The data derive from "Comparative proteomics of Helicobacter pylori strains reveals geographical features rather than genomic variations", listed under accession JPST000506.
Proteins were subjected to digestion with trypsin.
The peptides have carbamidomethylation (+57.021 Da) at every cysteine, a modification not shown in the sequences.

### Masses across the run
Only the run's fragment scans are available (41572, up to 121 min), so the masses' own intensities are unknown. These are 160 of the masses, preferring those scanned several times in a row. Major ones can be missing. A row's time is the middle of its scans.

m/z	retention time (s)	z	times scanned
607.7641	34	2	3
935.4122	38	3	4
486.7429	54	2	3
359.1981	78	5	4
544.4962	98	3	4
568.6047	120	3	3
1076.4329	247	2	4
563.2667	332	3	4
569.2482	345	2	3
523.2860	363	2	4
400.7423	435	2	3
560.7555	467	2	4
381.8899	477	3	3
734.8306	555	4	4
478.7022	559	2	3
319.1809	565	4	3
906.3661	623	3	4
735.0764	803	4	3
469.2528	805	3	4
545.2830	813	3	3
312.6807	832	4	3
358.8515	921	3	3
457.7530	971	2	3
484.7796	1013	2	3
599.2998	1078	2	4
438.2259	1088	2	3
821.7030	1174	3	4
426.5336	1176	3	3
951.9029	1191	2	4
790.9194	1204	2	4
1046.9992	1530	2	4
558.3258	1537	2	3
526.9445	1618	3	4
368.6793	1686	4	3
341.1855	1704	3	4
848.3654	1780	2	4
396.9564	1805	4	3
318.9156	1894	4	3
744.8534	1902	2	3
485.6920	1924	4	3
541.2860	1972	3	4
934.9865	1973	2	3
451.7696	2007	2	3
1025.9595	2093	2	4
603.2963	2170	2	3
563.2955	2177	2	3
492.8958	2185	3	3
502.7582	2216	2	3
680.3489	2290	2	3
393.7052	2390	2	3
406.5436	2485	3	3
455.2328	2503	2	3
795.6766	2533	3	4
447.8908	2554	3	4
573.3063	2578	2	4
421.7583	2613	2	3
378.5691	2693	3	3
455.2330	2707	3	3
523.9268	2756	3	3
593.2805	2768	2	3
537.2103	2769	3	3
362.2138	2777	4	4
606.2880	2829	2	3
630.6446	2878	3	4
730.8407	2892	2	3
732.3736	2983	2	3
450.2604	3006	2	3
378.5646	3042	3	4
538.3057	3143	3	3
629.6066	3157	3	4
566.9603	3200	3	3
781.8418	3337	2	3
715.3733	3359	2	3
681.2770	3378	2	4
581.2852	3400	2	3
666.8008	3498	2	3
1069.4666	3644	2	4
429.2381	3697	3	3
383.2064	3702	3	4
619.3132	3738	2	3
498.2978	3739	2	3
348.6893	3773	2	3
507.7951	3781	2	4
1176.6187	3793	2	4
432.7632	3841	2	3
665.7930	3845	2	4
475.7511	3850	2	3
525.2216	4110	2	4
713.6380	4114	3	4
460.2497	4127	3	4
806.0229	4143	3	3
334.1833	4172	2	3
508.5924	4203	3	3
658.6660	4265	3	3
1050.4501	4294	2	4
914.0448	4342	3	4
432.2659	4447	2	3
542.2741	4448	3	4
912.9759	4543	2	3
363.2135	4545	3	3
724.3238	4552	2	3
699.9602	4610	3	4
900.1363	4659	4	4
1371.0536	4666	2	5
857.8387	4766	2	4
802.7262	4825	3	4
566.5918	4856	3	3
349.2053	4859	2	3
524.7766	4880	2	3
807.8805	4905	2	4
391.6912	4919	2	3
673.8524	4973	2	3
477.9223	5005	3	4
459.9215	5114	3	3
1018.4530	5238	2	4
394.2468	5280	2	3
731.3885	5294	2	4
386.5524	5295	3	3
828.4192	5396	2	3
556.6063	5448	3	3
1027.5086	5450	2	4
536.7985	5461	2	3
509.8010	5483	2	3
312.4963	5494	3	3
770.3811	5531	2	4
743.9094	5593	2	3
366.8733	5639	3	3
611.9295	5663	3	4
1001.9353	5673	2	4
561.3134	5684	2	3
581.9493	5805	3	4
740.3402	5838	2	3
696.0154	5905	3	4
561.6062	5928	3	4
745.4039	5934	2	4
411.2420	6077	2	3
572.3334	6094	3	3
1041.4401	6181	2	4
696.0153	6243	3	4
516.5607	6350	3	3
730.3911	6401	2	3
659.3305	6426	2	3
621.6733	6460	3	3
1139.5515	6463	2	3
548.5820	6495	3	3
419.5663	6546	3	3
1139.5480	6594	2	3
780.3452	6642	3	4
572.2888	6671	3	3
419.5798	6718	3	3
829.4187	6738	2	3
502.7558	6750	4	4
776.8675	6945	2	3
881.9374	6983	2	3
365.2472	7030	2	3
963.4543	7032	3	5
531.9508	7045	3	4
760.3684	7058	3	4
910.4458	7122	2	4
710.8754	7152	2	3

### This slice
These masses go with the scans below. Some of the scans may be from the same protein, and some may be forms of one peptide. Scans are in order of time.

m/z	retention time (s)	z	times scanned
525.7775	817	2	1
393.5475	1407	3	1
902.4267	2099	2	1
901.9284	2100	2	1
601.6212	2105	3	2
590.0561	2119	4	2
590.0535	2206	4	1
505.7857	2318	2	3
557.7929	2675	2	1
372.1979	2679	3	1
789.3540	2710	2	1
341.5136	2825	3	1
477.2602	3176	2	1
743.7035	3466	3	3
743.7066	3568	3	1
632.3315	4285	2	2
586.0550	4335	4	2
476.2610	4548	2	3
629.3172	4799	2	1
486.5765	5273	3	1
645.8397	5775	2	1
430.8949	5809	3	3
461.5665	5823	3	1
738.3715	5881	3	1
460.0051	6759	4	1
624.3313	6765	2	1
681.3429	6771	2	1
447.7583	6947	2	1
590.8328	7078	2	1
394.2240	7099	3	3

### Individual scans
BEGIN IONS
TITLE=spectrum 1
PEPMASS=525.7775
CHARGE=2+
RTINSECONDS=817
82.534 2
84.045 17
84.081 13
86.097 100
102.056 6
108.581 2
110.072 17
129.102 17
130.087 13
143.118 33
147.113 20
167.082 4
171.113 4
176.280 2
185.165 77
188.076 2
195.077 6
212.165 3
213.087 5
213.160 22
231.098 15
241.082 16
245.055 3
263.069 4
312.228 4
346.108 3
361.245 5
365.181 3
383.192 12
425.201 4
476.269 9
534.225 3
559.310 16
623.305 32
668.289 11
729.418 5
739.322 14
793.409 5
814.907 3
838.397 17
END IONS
Call: IVVANEYDK (prob. 99%)
Source protein: Cytosine-specific methyltransferase (F7218_06885, A0A1Q2RT91)
Explained peaks: 147.113 y1 | 425.201 y3 | 668.289 y5 | 739.322 y6 | 838.397 y7 | 213.160 b2 | 312.228 b3 | 129.102 y1-H2O | 130.087 y1-NH3 | 185.165 a2 | 143.118 int VA-CO | 171.113 int VA | 84.045 imm(E-H2O) | 84.081 imm(K-NH3) | 86.097 imm(L/I) | 102.056 imm(E)

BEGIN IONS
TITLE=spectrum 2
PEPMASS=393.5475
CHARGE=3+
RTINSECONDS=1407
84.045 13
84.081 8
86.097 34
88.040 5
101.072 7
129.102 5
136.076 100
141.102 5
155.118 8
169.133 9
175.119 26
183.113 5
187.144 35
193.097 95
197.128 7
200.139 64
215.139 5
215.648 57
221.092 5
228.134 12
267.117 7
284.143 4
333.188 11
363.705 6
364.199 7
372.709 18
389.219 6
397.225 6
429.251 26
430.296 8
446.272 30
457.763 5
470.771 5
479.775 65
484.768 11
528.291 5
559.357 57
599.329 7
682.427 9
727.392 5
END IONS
Call: GYTLQADVRR (prob. 99%)
Source protein: Outer membrane protein (HG562_07295, A0AAE7TRU8)
Explained peaks: 175.119 y1 | 215.648 y3 2+ | 372.709 y6 2+ | 429.251 y7 2+ | 479.775 y8 2+ | 221.092 b2 | 528.291 y4-NH3 | 599.329 y5-NH3 | 727.392 y6-NH3 | 363.705 y6-H2O 2+ | 364.199 y6-NH3 2+ | 470.771 y8-H2O 2+ | 193.097 a2 | 187.144 int TL-CO | 197.128 int TL-H2O | 215.139 int TL | 84.045 imm(Q-NH3) | 86.097 imm(L/I) | 88.040 imm(D) | 101.072 imm(Q) | 136.076 imm(Y)

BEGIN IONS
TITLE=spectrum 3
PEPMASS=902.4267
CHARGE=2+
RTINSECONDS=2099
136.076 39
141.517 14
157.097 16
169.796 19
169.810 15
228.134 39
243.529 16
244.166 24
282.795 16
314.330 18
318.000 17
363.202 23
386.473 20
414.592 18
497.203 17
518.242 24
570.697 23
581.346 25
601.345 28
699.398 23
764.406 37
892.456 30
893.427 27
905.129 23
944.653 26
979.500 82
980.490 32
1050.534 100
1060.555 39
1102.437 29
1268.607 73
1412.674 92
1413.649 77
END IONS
Call: VGAYGSSMASQYNSRPK with an M+1 precursor (prob. 99%)
Source protein: Diaminopimelate decarboxylase (lysA, B4XMC6)
Explained peaks: 244.166 y2 | 601.345 y5 | 764.406 y6 | 892.456 y7 | 979.500 y8 | 1050.534 y9 | 1268.607 y11 | 1412.674 y13 | 157.097 b2 | 228.134 b3 | 136.076 imm(Y)

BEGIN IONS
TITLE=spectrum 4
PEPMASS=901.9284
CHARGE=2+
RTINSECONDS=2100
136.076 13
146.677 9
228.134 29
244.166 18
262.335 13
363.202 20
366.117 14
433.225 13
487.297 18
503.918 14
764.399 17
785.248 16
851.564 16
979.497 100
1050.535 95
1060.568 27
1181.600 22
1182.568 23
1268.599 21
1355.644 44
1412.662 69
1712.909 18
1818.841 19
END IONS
Call: VGAYGSSMASQYNSRPK (prob. 99%)
Source protein: Diaminopimelate decarboxylase (lysA, B4XMC6)
Explained peaks: 244.166 y2 | 487.297 y4 | 764.399 y6 | 979.497 y8 | 1050.535 y9 | 1268.599 y11 | 1355.644 y12 | 1412.662 y13 | 228.134 b3 | 136.076 imm(Y)

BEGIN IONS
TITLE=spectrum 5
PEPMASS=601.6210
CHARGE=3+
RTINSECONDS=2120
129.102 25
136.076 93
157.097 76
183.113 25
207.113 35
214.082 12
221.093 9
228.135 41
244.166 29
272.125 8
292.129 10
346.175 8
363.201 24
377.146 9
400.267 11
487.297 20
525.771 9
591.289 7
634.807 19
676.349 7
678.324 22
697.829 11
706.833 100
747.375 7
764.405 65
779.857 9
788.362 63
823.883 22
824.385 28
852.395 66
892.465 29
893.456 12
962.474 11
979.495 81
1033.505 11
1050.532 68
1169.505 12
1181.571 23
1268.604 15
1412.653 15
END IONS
The same neutral mass as scan 4, at another charge and at about the same time. The peaks in common include scan 4's b3, y2, y4, y6, y8, y9, y11 and y13.
Call: VGAYGSSMASQYNSRPK (prob. 99%)
Source protein: Diaminopimelate decarboxylase (lysA, B4XMC6)
Explained peaks: 244.166 y2 | 400.267 y3 | 487.297 y4 | 764.405 y6 | 892.465 y7 | 979.495 y8 | 1050.532 y9 | 525.771 y9 2+ | 1181.571 y10 | 591.289 y10 2+ | 1268.604 y11 | 634.807 y11 2+ | 678.324 y12 2+ | 1412.653 y13 | 706.833 y13 2+ | 788.362 y14 2+ | 823.883 y15 2+ | 852.395 y16 2+ | 157.097 b2 | 228.135 b3 | 747.375 y6-NH3 | 962.474 y8-NH3 | 1033.505 y9-NH3 | 697.829 y13-H2O 2+ | 779.857 y14-NH3 2+ | 129.102 a2 | 221.093 int YG | 292.129 int QY | 377.146 int SSMA | 136.076 imm(Y) | 824.385 y15 2+ isotope

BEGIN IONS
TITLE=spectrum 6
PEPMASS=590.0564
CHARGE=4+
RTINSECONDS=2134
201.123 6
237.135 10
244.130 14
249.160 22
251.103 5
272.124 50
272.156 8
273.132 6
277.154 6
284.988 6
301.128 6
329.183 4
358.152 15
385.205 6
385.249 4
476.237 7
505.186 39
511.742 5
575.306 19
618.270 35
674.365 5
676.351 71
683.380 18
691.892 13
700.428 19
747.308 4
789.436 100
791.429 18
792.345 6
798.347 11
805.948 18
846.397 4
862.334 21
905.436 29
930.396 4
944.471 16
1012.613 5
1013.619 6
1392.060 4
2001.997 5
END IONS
Call: HYGM(ox)LEDIQQNPSKPTNLKK (prob. 60%); else HYGM(ox)LEDIQQNPSKPTNIKK (prob. 30%)
I/L variants: identical fragment masses.
Source protein: 50S ribosomal protein L22 (HK440_03265, A0AAE7DU84)
Explained peaks (first sequence): 700.428 y6 | 1012.613 y9 | 691.892 y12 2+ | 805.948 y14 2+ | 301.128 b2 | 358.152 b3 | 505.186 b4 | 618.270 b5 | 747.308 b6 | 862.334 b7 | 683.380 y12-NH3 2+ | 273.132 a2 | 329.183 int TNL | 1013.619 y9 isotope

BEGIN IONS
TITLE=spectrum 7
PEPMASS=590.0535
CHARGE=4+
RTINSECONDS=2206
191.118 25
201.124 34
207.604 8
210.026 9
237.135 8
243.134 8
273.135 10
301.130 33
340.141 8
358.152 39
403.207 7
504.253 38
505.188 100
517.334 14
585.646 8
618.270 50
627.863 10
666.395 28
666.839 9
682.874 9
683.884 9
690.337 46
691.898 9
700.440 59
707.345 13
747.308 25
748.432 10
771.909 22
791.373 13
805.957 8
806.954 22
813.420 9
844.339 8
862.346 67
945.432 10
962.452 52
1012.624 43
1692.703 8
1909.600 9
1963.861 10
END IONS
Call: HYGM(ox)LEDIQQNPSKPTNLKK (prob. 65%); else HYGM(ox)LEDIQQNPSKPTNIKK (prob. 35%)
I/L variants: identical fragment masses.
Source protein: 50S ribosomal protein L22 (HK440_03265, A0AAE7DU84)
Explained peaks (first sequence): 700.440 y6 | 1012.624 y9 | 627.863 y11 2+ | 691.898 y12 2+ | 748.432 y13 2+ | 805.957 y14 2+ | 301.130 b2 | 358.152 b3 | 505.188 b4 | 618.270 b5 | 747.308 b6 | 862.346 b7 | 682.874 y12-H2O 2+ | 340.141 b3-H2O | 844.339 b7-H2O | 273.135 a2 | 243.134 int LE

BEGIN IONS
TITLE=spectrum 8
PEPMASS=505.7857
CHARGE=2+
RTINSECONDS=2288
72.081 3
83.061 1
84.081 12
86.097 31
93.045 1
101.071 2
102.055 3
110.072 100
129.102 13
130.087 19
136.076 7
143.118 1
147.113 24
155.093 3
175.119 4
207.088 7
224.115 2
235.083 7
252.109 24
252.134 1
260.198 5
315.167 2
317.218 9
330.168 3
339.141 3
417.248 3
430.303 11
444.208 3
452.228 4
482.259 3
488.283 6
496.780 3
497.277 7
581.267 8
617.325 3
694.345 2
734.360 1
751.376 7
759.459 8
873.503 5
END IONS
Call: HNSLELGIK (prob. 99%)
Source protein: Outer membrane protein (HG562_07295, A0AAE7TRU8)
Explained peaks: 147.113 y1 | 260.198 y2 | 317.218 y3 | 430.303 y4 | 759.459 y7 | 873.503 y8 | 252.109 b2 | 339.141 b3 | 452.228 b4 | 581.267 b5 | 694.345 b6 | 751.376 b7 | 129.102 y1-H2O | 130.087 y1-NH3 | 235.083 b2-NH3 | 224.115 a2 | 496.780 prec-H2O 2+ | 497.277 prec-NH3 2+ | 315.167 int NSL | 330.168 int SLE | 444.208 int NSLE | 84.081 imm(K-NH3) | 86.097 imm(L/I) | 102.055 imm(E) | 110.072 imm(H)

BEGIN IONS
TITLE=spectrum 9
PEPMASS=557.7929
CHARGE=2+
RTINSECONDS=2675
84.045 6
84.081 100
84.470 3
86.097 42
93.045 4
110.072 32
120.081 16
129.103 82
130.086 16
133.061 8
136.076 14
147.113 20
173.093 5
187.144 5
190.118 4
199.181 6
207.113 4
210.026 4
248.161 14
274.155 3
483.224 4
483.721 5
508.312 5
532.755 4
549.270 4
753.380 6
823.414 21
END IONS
Call: KYAEDFITK (prob. 99%)
Source protein: Flagellar biosynthesis protein FlhA (flhA, O06758)
Explained peaks: 147.113 y1 | 248.161 y2 | 508.312 y4 | 823.414 y7 | 129.103 y1-H2O | 130.086 y1-NH3 | 274.155 b2-H2O | 549.270 prec-NH3 2+ | 84.045 imm(E-H2O) | 84.081 imm(K-NH3) | 86.097 imm(L/I) | 120.081 imm(F) | 136.076 imm(Y)

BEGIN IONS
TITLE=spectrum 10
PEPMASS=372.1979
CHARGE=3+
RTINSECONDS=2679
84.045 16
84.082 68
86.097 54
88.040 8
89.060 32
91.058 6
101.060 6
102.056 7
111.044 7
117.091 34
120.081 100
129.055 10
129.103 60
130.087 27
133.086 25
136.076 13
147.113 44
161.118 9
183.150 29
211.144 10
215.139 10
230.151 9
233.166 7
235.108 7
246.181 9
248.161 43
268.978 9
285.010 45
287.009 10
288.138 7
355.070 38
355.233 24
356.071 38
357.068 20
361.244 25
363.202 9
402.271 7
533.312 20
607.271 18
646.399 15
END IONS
Call: KYAEDFITK (prob. 99%)
Source protein: Flagellar biosynthesis protein FlhA (flhA, O06758)
Explained peaks: 147.113 y1 | 248.161 y2 | 361.244 y3 | 363.202 b3 | 607.271 b5 | 129.103 y1-H2O | 130.087 y1-NH3 | 230.151 y2-H2O | 84.045 imm(E-H2O) | 84.082 imm(K-NH3) | 86.097 imm(L/I) | 88.040 imm(D) | 102.056 imm(E) | 120.081 imm(F) | 136.076 imm(Y)

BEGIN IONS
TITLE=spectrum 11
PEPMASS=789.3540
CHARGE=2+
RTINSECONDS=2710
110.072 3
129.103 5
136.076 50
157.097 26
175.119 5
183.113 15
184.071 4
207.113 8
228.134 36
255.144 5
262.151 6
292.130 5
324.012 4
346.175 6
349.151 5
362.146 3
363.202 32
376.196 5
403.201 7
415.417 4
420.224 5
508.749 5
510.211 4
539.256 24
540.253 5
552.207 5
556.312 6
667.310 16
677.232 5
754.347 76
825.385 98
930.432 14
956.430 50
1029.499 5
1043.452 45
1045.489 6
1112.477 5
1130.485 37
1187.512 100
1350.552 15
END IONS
Against scan 5, the neutral mass is about 225.15 Da lighter. Shared peaks include that scan's b2 and b3. Moved by the same mass: scan 5's y3 to 175.119 (y1 here), y4 to 262.151 (y2 here), y6 to 539.256 (y4 here), y7 to 667.310 (y5 here), y8 to 754.347 (y6 here).
Call: VGAYGSSMASQYNSR (prob. 99%)
Source protein: Diaminopimelate decarboxylase (lysA, B4XMC6)
Explained peaks: 175.119 y1 | 262.151 y2 | 376.196 y3 | 539.256 y4 | 667.310 y5 | 754.347 y6 | 825.385 y7 | 956.430 y8 | 1043.452 y9 | 1130.485 y10 | 1187.512 y11 | 1350.552 y12 | 157.097 b2 | 228.134 b3 | 1112.477 y10-H2O | 129.103 a2 | 292.130 int QY | 349.151 int GAYG | 136.076 imm(Y)

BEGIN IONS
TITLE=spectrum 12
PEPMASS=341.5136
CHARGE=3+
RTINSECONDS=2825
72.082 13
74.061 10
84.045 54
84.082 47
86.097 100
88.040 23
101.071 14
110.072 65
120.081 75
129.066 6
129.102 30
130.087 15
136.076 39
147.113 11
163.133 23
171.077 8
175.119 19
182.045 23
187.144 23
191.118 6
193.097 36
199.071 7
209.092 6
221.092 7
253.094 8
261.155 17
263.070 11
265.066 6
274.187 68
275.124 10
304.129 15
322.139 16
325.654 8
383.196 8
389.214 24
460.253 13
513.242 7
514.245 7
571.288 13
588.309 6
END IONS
Call: GYTLQADVR (prob. 99%)
Source protein: Outer membrane protein (HG562_07295, A0AAE7TRU8)
Explained peaks: 175.119 y1 | 274.187 y2 | 389.214 y3 | 460.253 y4 | 588.309 y5 | 221.092 b2 | 322.139 b3 | 571.288 y5-NH3 | 304.129 b3-H2O | 193.097 a2 | 72.082 imm(V) | 74.061 imm(T) | 84.045 imm(Q-NH3) | 86.097 imm(L/I) | 88.040 imm(D) | 101.071 imm(Q) | 136.076 imm(Y)

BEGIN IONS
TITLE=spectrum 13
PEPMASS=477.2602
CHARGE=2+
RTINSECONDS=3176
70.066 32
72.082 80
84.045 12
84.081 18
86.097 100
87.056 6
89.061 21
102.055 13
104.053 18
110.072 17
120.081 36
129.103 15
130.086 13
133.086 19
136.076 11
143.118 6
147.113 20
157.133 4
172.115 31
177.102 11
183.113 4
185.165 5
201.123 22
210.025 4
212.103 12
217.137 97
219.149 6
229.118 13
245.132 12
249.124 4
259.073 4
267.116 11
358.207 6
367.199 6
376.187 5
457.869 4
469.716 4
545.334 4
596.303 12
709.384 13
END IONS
Call: MILTQGYK (prob. 98%)
Source protein: Flagellar biosynthesis protein FlhA (flhA, O06758)
Explained peaks: 147.113 y1 | 367.199 y3 | 596.303 y5 | 709.384 y6 | 245.132 b2 | 129.103 y1-H2O | 130.086 y1-NH3 | 217.137 a2 | 84.045 imm(Q-NH3) | 84.081 imm(K-NH3) | 86.097 imm(L/I) | 104.053 imm(M) | 136.076 imm(Y)

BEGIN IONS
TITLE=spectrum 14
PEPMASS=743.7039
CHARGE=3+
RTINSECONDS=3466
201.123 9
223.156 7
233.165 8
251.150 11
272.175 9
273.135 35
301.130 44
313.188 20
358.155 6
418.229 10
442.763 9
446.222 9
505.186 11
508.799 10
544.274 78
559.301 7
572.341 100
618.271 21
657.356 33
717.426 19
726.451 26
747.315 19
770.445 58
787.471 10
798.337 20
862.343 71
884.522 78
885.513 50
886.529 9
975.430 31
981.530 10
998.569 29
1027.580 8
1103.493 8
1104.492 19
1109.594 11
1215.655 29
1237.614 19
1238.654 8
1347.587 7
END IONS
Call: HYGM(ox)LEDIQQNPSKPTNLK (prob. 65%); else HYGM(ox)LEDIQQNPSKPTNIK (prob. 35%)
I/L variants: identical fragment masses.
Source protein: 50S ribosomal protein L22 (HK440_03265, A0AAE7DU84)
Explained peaks (first sequence): 572.341 y5 | 787.471 y7 | 884.522 y8 | 442.763 y8 2+ | 998.569 y9 | 301.130 b2 | 358.155 b3 | 505.186 b4 | 618.271 b5 | 747.315 b6 | 862.343 b7 | 975.430 b8 | 1103.493 b9 | 770.445 y7-NH3 | 981.530 y9-NH3 | 1109.594 y10-NH3 | 273.135 a2 | 313.188 int PSK

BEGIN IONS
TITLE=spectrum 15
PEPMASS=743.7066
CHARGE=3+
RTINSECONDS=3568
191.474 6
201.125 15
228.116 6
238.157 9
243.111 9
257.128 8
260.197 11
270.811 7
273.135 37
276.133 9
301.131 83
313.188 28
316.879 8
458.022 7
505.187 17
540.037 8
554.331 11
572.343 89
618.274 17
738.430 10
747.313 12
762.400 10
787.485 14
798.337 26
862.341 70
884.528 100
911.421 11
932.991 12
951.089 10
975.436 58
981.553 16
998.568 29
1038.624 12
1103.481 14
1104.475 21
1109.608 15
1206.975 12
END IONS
Call: HYGM(ox)LEDIQQNPSKPTNLK (prob. 65%); else HYGM(ox)LEDIQQNPSKPTNIK (prob. 35%)
I/L variants: identical fragment masses.
Source protein: 50S ribosomal protein L22 (HK440_03265, A0AAE7DU84)
Explained peaks (first sequence): 260.197 y2 | 572.343 y5 | 884.528 y8 | 998.568 y9 | 301.131 b2 | 505.187 b4 | 618.274 b5 | 747.313 b6 | 862.341 b7 | 975.436 b8 | 1103.481 b9 | 554.331 y5-H2O | 981.553 y9-NH3 | 1109.608 y10-NH3 | 273.135 a2 | 243.111 int QN | 257.128 int QQ | 313.188 int PSK

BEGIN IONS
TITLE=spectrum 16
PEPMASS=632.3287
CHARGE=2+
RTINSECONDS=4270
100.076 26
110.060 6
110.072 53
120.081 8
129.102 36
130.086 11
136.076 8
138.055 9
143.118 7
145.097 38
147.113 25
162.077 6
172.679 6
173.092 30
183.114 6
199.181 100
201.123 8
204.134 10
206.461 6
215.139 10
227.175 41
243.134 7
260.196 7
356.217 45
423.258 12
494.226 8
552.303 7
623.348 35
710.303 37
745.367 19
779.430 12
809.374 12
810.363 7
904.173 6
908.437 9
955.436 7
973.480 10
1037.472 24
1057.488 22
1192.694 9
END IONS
Call: LIEVVSEEAM(ox)K (prob. 99%)
Source protein: Flagellar biosynthesis protein FlhA (flhA, O06758)
Explained peaks: 147.113 y1 | 494.226 y4 | 710.303 y6 | 809.374 y7 | 908.437 y8 | 1037.472 y9 | 227.175 b2 | 356.217 b3 | 129.102 y1-H2O | 130.086 y1-NH3 | 745.367 y7-CH4SO | 973.480 y9-CH4SO | 199.181 a2 | 215.139 int IE-CO | 243.134 int IE

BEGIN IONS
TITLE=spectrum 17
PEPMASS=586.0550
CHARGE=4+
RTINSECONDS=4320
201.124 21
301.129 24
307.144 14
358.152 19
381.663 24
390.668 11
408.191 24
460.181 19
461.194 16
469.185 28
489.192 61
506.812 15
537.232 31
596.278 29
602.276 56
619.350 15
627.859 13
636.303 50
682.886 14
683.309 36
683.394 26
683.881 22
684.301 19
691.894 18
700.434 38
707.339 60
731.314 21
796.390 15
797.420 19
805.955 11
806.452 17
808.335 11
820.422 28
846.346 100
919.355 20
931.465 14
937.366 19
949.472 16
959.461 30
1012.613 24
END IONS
Call: HYGMLEDIQQNPSKPTNLKK (prob. 65%); else HYGMLEDIQQNPSKPTNIKK (prob. 35%)
I/L variants: identical fragment masses.
Source protein: 50S ribosomal protein L22 (HK440_03265, A0AAE7DU84)
Explained peaks (first sequence): 700.434 y6 | 1012.613 y9 | 506.812 y9 2+ | 627.859 y11 2+ | 691.894 y12 2+ | 805.955 y14 2+ | 301.129 b2 | 358.152 b3 | 489.192 b4 | 602.276 b5 | 731.314 b6 | 846.346 b7 | 619.350 y11-NH3 2+ | 682.886 y12-H2O 2+ | 461.194 a4 | 806.452 y14 2+ isotope
Looks chimeric with: EHMHCIEIAVETCK (3+), giving 307.144 y2 | 408.191 y3 | 537.232 y4 | 636.303 y5 | 707.339 y6 | 820.422 y7 | 937.366 b7 | 949.472 y8

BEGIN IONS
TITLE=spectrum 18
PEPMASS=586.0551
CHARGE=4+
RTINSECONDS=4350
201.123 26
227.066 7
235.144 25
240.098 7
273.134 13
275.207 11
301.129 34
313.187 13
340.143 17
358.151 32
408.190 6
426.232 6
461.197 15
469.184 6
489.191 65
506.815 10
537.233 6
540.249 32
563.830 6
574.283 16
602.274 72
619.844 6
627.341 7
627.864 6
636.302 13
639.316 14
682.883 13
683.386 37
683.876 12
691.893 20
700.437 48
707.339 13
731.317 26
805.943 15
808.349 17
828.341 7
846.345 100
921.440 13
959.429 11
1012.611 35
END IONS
Call: HYGMLEDIQQNPSKPTNLKK (prob. 65%); else HYGMLEDIQQNPSKPTNIKK (prob. 35%)
I/L variants: identical fragment masses.
Source protein: 50S ribosomal protein L22 (HK440_03265, A0AAE7DU84)
Explained peaks (first sequence): 275.207 y2 | 700.437 y6 | 1012.611 y9 | 506.815 y9 2+ | 563.830 y10 2+ | 627.864 y11 2+ | 691.893 y12 2+ | 805.943 y14 2+ | 301.129 b2 | 358.151 b3 | 489.191 b4 | 602.274 b5 | 731.317 b6 | 846.345 b7 | 959.429 b8 | 682.883 y12-H2O 2+ | 683.386 y12-NH3 2+ | 340.143 b3-H2O | 828.341 b7-H2O | 273.134 a2 | 461.197 a4 | 574.283 a5 | 313.187 int PSK | 426.232 int PTNL
Looks chimeric with: EHMHCIEIAVETCK (3+), giving 408.190 y3 | 537.233 y4 | 636.302 y5 | 707.339 y6

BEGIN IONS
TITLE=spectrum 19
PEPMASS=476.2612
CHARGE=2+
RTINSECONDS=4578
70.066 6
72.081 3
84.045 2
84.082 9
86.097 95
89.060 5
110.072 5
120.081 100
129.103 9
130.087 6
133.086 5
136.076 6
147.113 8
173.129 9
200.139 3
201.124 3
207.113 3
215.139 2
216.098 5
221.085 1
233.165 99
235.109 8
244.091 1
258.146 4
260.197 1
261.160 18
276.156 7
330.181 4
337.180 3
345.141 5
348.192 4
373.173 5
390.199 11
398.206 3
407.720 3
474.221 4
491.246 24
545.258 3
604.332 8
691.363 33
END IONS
Call: LFSITNEK (prob. 50%); else LFSLTNEK (prob. 50%)
I/L variants: identical fragment masses.
Source protein: Outer membrane protein (HG562_07295, A0AAE7TRU8)
Explained peaks (first sequence): 147.113 y1 | 276.156 y2 | 390.199 y3 | 491.246 y4 | 604.332 y5 | 691.363 y6 | 261.160 b2 | 348.192 b3 | 129.103 y1-H2O | 130.087 y1-NH3 | 258.146 y2-H2O | 373.173 y3-NH3 | 474.221 y4-NH3 | 337.180 y6-H2O 2+ | 330.181 b3-H2O | 233.165 a2 | 173.129 int SI-CO | 201.124 int SI | 207.113 int FS-CO | 215.139 int IT | 216.098 int TN | 235.109 int FS | 244.091 int NE | 345.141 int TNE | 84.045 imm(E-H2O) | 84.082 imm(K-NH3) | 86.097 imm(L/I) | 120.081 imm(F)

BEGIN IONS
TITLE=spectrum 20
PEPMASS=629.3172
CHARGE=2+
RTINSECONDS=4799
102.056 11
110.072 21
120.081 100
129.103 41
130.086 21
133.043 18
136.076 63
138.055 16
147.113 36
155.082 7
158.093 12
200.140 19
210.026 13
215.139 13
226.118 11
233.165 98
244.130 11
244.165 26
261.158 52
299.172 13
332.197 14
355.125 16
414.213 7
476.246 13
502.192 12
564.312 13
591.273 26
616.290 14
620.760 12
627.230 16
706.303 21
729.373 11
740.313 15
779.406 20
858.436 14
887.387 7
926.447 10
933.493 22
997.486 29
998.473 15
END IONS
Call: FLAM(ox)NTGFVNK (prob. 99%)
Source protein: Flagellar biosynthesis protein FlhA (flhA, O06758)
Explained peaks: 147.113 y1 | 564.312 y5 | 779.406 y7 | 926.447 y8 | 261.158 b2 | 332.197 b3 | 997.486 b9 | 129.103 y1-H2O | 130.086 y1-NH3 | 244.130 y2-NH3 | 233.165 a2 | 120.081 imm(F)

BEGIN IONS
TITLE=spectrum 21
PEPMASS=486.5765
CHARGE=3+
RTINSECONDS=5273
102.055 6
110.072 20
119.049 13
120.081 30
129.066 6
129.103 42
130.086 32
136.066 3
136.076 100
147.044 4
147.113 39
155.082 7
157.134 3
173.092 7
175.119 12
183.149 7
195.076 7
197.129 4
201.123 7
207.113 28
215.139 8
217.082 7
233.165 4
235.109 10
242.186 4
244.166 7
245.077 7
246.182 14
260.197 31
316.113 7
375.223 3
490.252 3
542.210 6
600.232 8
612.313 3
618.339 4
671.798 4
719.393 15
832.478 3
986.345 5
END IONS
Call: YAEDFITKDEVK (prob. 99%)
Source protein: Flagellar biosynthesis protein FlhA (flhA, O06758)
Explained peaks: 147.113 y1 | 246.182 y2 | 375.223 y3 | 490.252 y4 | 618.339 y5 | 719.393 y6 | 832.478 y7 | 612.313 y10 2+ | 235.109 b2 | 129.103 y1-H2O | 130.086 y1-NH3 | 207.113 a2 | 197.129 int IT-H2O | 215.139 int IT | 217.082 int ED-CO | 245.077 int ED | 316.113 int AED | 102.055 imm(E) | 120.081 imm(F) | 136.076 imm(Y)

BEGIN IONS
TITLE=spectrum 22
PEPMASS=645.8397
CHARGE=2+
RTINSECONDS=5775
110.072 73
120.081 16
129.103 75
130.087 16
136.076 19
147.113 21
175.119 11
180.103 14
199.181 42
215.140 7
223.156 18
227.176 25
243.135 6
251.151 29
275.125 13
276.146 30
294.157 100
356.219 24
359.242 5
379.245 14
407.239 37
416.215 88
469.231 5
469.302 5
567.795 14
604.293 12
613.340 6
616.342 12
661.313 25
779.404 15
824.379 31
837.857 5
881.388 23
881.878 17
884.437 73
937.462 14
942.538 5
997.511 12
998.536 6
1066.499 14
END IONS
Call: GVHLPELEPGDK (prob. 90%)
Source protein: a variant or close relative of Diaminopimelate decarboxylase (lysA, B4XMC6)
Explained peaks: 147.113 y1 | 416.215 y4 | 884.437 y8 | 997.511 y9 | 567.795 y10 2+ | 294.157 b3 | 407.239 b4 | 130.087 y1-NH3 | 276.146 b3-H2O | 129.103 a2 | 379.245 a4 | 215.140 int EL-CO | 223.156 int HL-CO | 243.135 int EL | 251.151 int HL | 469.231 int PELE | 110.072 imm(H)

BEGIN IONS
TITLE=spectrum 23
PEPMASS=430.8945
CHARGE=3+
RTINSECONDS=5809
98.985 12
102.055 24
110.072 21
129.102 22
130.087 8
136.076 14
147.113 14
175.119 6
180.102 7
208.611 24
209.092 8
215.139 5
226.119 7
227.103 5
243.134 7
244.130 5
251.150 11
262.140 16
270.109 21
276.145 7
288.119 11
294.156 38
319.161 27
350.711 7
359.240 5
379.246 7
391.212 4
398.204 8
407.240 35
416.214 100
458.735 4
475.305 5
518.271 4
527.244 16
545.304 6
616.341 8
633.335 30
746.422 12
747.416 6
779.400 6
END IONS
Same neutral mass as scan 22, at another charge. Recurring here: scan 22's b3, b4, y1 and y4.
Call: GVHLPELEPGDK (prob. 99%)
Source protein: a variant or close relative of Diaminopimelate decarboxylase (lysA, B4XMC6)
Explained peaks: 147.113 y1 | 262.140 y2 | 319.161 y3 | 416.214 y4 | 208.611 y4 2+ | 294.156 b3 | 407.240 b4 | 633.335 b6 | 746.422 b7 | 130.087 y1-NH3 | 244.130 y2-H2O | 398.204 y4-H2O | 527.244 y5-H2O | 276.145 b3-H2O | 129.102 a2 | 379.246 a4 | 209.092 int PE-H2O | 215.139 int EL-CO | 227.103 int PE | 243.134 int EL | 251.150 int HL | 270.109 int PGD | 102.055 imm(E) | 110.072 imm(H)

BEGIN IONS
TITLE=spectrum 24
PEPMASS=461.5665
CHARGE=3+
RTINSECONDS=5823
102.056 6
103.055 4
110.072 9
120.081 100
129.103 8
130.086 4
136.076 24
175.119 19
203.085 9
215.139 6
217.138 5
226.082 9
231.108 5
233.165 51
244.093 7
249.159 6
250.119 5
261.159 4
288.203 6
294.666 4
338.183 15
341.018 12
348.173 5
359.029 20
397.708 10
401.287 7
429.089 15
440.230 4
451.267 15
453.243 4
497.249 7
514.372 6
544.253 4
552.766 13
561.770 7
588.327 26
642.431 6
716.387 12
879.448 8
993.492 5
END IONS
Call: FIENYQHLYR (prob. 99%)
Source protein: Cytosine-specific methyltransferase (F7218_06885, A0A1Q2RT91)
Explained peaks: 175.119 y1 | 338.183 y2 | 451.267 y3 | 588.327 y4 | 294.666 y4 2+ | 716.387 y5 | 879.448 y6 | 440.230 y6 2+ | 993.492 y7 | 497.249 y7 2+ | 561.770 y8 2+ | 261.159 b2 | 552.766 y8-H2O 2+ | 233.165 a2 | 226.082 int EN-H2O | 244.093 int EN | 102.056 imm(E) | 110.072 imm(H) | 120.081 imm(F) | 136.076 imm(Y)

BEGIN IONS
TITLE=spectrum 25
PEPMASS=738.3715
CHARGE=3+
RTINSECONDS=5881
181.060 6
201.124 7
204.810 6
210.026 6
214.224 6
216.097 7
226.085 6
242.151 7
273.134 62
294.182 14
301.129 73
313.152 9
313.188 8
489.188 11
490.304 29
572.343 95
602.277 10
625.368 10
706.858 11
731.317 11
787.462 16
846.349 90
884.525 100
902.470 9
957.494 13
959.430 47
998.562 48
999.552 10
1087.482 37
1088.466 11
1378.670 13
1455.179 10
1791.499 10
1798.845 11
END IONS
Call: HYGMLEDIQQNPSKPTNLK (prob. 65%); else HYGMLEDIQQNPSKPTNIK (prob. 35%)
I/L variants: identical fragment masses.
Source protein: 50S ribosomal protein L22 (HK440_03265, A0AAE7DU84)
Explained peaks (first sequence): 572.343 y5 | 787.462 y7 | 884.525 y8 | 998.562 y9 | 301.129 b2 | 489.188 b4 | 602.277 b5 | 731.317 b6 | 846.349 b7 | 959.430 b8 | 1087.482 b9 | 273.134 a2 | 216.097 int TN | 242.151 int IQ | 313.152 int PTN | 313.188 int PSK

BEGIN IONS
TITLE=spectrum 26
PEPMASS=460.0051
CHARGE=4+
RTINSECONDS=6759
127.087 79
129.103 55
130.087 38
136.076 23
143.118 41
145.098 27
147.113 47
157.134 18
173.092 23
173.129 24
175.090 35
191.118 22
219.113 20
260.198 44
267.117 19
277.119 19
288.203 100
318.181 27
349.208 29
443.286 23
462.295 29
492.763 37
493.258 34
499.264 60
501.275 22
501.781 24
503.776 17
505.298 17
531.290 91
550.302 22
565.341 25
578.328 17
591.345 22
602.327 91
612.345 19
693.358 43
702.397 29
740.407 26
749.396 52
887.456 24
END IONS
Call: IRDNLQLPPTHYEIK (prob. 99%)
Source protein: Flagellar biosynthesis protein FlhA (flhA, O06758)
Explained peaks: 147.113 y1 | 260.198 y2 | 887.456 y7 | 492.763 y8 2+ | 499.264 b4 | 612.345 b5 | 740.407 b6 | 129.103 y1-H2O | 130.087 y1-NH3 | 127.087 b2-NH3 2+ | 136.076 imm(Y)

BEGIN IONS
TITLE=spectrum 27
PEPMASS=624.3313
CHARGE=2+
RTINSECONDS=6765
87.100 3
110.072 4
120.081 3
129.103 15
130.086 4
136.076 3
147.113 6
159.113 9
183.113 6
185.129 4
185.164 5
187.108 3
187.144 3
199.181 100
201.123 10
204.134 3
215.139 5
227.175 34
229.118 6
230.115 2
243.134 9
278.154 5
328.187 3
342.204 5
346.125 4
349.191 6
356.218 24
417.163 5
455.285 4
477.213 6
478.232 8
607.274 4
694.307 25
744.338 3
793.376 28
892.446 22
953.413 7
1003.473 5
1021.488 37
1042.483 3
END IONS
Against scan 16, the neutral mass is about 15.99 Da lighter. Shared peaks include scan 16's b2, b3 and y1. Moved by the same mass: that scan's y4 to 478.232, y6 to 694.307, y7 to 793.376, y8 to 892.446, y9 to 1021.488.
Call: LIEVVSEEAMK (prob. 99%)
Source protein: Flagellar biosynthesis protein FlhA (flhA, O06758)
Explained peaks: 147.113 y1 | 278.154 y2 | 349.191 y3 | 478.232 y4 | 607.274 y5 | 694.307 y6 | 793.376 y7 | 892.446 y8 | 1021.488 y9 | 227.175 b2 | 356.218 b3 | 455.285 b4 | 129.103 y1-H2O | 130.086 y1-NH3 | 1003.473 y9-H2O | 199.181 a2 | 159.113 int VS-CO | 187.108 int VS | 201.123 int EV-CO | 215.139 int IE-CO | 229.118 int EV | 243.134 int IE | 328.187 int EVV | 342.204 int IEV | 346.125 int SEE | 417.163 int SEEA

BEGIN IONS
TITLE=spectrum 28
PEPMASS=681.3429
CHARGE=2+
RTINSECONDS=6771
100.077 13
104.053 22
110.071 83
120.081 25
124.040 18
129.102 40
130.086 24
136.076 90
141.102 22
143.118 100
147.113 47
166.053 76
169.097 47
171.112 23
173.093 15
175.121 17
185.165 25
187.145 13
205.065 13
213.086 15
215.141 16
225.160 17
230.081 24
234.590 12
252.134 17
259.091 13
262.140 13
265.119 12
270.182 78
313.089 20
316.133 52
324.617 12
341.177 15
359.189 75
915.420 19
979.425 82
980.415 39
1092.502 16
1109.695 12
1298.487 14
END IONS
Call: GIVIGEGM(ox)VMPDK (prob. 60%); else GIVIGEGMVM(ox)PDK (prob. 40%)
Localization is not certain.
Source protein: Flagellar biosynthesis protein FlhA (flhA, O06758)
Explained peaks (first sequence): 147.113 y1 | 262.140 y2 | 359.189 y3 | 979.425 y9 | 1092.502 y10 | 171.112 b2 | 270.182 b3 | 129.102 y1-H2O | 130.086 y1-NH3 | 341.177 y3-H2O | 915.420 y9-CH4SO | 143.118 a2 | 104.053 imm(M)

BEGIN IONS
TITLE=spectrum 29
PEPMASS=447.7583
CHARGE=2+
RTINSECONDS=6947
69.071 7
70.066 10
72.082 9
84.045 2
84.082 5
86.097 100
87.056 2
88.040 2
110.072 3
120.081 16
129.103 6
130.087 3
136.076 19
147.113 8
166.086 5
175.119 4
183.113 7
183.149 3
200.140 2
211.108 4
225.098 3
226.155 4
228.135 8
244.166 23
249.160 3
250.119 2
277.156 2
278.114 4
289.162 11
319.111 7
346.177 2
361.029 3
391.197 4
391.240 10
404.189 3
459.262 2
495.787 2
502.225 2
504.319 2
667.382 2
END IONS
Call: INYIFPK (prob. 99%)
Source protein: Cytosine-specific methyltransferase (F7218_06885, A0A1Q2RT91)
Explained peaks: 147.113 y1 | 244.166 y2 | 504.319 y4 | 667.382 y5 | 228.135 b2 | 391.197 b3 | 129.103 y1-H2O | 130.087 y1-NH3 | 226.155 y2-H2O | 211.108 b2-NH3 | 200.140 a2 | 249.160 int YI-CO | 250.119 int NY-CO | 277.156 int YI | 278.114 int NY | 70.066 imm(P) | 84.082 imm(K-NH3) | 86.097 imm(L/I) | 87.056 imm(N) | 120.081 imm(F) | 136.076 imm(Y)

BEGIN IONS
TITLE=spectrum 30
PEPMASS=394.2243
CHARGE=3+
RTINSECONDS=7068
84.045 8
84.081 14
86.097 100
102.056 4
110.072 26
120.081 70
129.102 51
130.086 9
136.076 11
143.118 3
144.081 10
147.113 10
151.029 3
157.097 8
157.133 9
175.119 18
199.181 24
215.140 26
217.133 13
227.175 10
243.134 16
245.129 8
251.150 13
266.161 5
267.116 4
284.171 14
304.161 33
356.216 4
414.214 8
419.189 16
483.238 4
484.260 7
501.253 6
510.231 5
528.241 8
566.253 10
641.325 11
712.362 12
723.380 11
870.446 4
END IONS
Call: LLELALEDHK (prob. 99%)
Source protein: Diaminopimelate decarboxylase (lysA, B4XMC6)
Explained peaks: 147.113 y1 | 284.171 y2 | 528.241 y4 | 641.325 y5 | 712.362 y6 | 227.175 b2 | 356.216 b3 | 129.102 y1-H2O | 130.086 y1-NH3 | 266.161 y2-H2O | 510.231 y4-H2O | 199.181 a2 | 84.045 imm(E-H2O) | 84.081 imm(K-NH3) | 86.097 imm(L/I) | 102.056 imm(E) | 110.072 imm(H)

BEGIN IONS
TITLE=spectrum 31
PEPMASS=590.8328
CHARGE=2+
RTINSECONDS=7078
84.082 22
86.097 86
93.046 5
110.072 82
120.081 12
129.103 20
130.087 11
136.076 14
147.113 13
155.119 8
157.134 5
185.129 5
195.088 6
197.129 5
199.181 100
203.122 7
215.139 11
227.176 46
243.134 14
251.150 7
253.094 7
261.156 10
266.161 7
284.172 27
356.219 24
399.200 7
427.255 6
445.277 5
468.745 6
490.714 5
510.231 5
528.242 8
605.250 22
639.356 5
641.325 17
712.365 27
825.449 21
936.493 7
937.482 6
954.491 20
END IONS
The same neutral mass as scan 30, at another charge and at about the same time. The peaks in common include that scan's b2, b3, y1, y2, y4, y5 and y6.
Call: LLELALEDHK (prob. 99%)
Source protein: Diaminopimelate decarboxylase (lysA, B4XMC6)
Explained peaks: 147.113 y1 | 284.172 y2 | 399.200 y3 | 528.242 y4 | 641.325 y5 | 712.365 y6 | 825.449 y7 | 954.491 y8 | 227.176 b2 | 356.219 b3 | 129.103 y1-H2O | 130.087 y1-NH3 | 266.161 y2-H2O | 510.231 y4-H2O | 468.745 y8-H2O 2+ | 199.181 a2 | 157.134 int LA-CO | 185.129 int LA | 215.139 int LE-CO | 243.134 int LE | 253.094 int DH | 427.255 int LELA | 84.082 imm(K-NH3) | 86.097 imm(L/I) | 110.072 imm(H)

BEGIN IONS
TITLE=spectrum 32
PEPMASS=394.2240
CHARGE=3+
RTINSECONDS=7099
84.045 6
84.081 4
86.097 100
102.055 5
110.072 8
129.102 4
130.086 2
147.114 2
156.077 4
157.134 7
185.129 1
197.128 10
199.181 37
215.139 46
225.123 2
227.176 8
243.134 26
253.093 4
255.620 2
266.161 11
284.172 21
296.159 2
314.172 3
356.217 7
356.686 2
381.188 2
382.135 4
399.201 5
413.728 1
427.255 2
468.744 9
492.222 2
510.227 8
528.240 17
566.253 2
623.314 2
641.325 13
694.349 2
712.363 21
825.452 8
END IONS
Same neutral mass as scan 31, at another charge and at about the same time. Shared peaks include scan 31's b3, y1, y2, y3, y4, y5, y6 and y7.
Call: LLELALEDHK (prob. 99%)
Source protein: Diaminopimelate decarboxylase (lysA, B4XMC6)
Explained peaks: 147.114 y1 | 284.172 y2 | 399.201 y3 | 528.240 y4 | 641.325 y5 | 712.363 y6 | 356.686 y6 2+ | 825.452 y7 | 227.176 b2 | 356.217 b3 | 129.102 y1-H2O | 130.086 y1-NH3 | 266.161 y2-H2O | 381.188 y3-H2O | 510.227 y4-H2O | 255.620 y4-H2O 2+ | 623.314 y5-H2O | 694.349 y6-H2O | 468.744 y8-H2O 2+ | 199.181 a2 | 157.134 int LA-CO | 185.129 int LA | 215.139 int LE-CO | 225.123 int LE-H2O | 243.134 int LE | 253.093 int DH | 296.159 int ELA-H2O | 314.172 int ELA | 382.135 int EDH | 427.255 int LELA | 84.045 imm(E-H2O) | 84.081 imm(K-NH3) | 86.097 imm(L/I) | 102.055 imm(E) | 110.072 imm(H)

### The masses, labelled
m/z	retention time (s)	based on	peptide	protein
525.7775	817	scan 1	IVVANEYDK	Cytosine-specific methyltransferase (A0A1Q2RT91)
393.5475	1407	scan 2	GYTLQADVRR	Outer membrane protein (A0AAE7TRU8)
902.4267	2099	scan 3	VGAYGSSMASQYNSRPK with an M+1 precursor	lysA
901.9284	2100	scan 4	VGAYGSSMASQYNSRPK	lysA
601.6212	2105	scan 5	VGAYGSSMASQYNSRPK	lysA
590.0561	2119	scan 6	HYGM(ox)LEDIQQNPSKPTNLKK (I or L uncertain)	50S ribosomal protein L22 (A0AAE7DU84)
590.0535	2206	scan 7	HYGM(ox)LEDIQQNPSKPTNLKK (I or L uncertain)	50S ribosomal protein L22 (A0AAE7DU84)
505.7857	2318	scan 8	HNSLELGIK	Outer membrane protein (A0AAE7TRU8)
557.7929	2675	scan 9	KYAEDFITK	flhA
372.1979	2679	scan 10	KYAEDFITK	flhA
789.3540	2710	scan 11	VGAYGSSMASQYNSR	lysA
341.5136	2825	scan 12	GYTLQADVR	Outer membrane protein (A0AAE7TRU8)
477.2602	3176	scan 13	MILTQGYK	flhA
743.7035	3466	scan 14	HYGM(ox)LEDIQQNPSKPTNLK (I or L uncertain)	50S ribosomal protein L22 (A0AAE7DU84)
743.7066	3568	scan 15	HYGM(ox)LEDIQQNPSKPTNLK (I or L uncertain)	50S ribosomal protein L22 (A0AAE7DU84)
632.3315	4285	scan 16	LIEVVSEEAM(ox)K	flhA
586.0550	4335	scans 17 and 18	HYGMLEDIQQNPSKPTNLKK (I or L uncertain)	50S ribosomal protein L22 (A0AAE7DU84)
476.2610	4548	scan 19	LFSITNEK (I or L uncertain)	Outer membrane protein (A0AAE7TRU8)
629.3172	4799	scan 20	FLAM(ox)NTGFVNK	flhA
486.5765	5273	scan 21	YAEDFITKDEVK	flhA
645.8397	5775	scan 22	GVHLPELEPGDK	a variant or close relative of lysA
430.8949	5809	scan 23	GVHLPELEPGDK	a variant or close relative of lysA
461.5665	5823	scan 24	FIENYQHLYR	Cytosine-specific methyltransferase (A0A1Q2RT91)
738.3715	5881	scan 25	HYGMLEDIQQNPSKPTNLK (I or L uncertain)	50S ribosomal protein L22 (A0AAE7DU84)
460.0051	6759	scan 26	IRDNLQLPPTHYEIK	flhA
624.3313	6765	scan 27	LIEVVSEEAMK	flhA
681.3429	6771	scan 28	GIVIGEGM(ox)VMPDK (site uncertain)	flhA
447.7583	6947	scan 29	INYIFPK	Cytosine-specific methyltransferase (A0A1Q2RT91)
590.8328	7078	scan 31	LLELALEDHK	lysA
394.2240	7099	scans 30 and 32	LLELALEDHK	lysA

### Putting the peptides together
- Scans 1, 24 and 29: 3 peptides of Cytosine-specific methyltransferase (F7218_06885, A0A1Q2RT91). These scans cover residues 24-32, 169-175 and 266-275 of its 327 residues.
- Scans 2, 8, 12 and 19: 4 peptides of Outer membrane protein (HG562_07295, A0AAE7TRU8). These scans cover residues 203-211 and 219-236 of its 248 residues.
- Scans 3, 4, 5, 11, 22, 23, 30, 31 and 32: 4 peptides of Diaminopimelate decarboxylase (lysA, B4XMC6) or of its close relatives.
- Scans 6, 7, 14, 15, 17, 18 and 25: 2 peptides of 50S ribosomal protein L22 (HK440_03265, A0AAE7DU84). These scans cover residues 192-211 of its 218 residues.
- Scans 9, 10, 13, 16, 20, 21, 26, 27 and 28: 7 peptides of Flagellar biosynthesis protein FlhA (flhA, O06758). These scans cover residues 99-106, 442-456, 459-482, 533-545 and 667-677 of its 733 residues.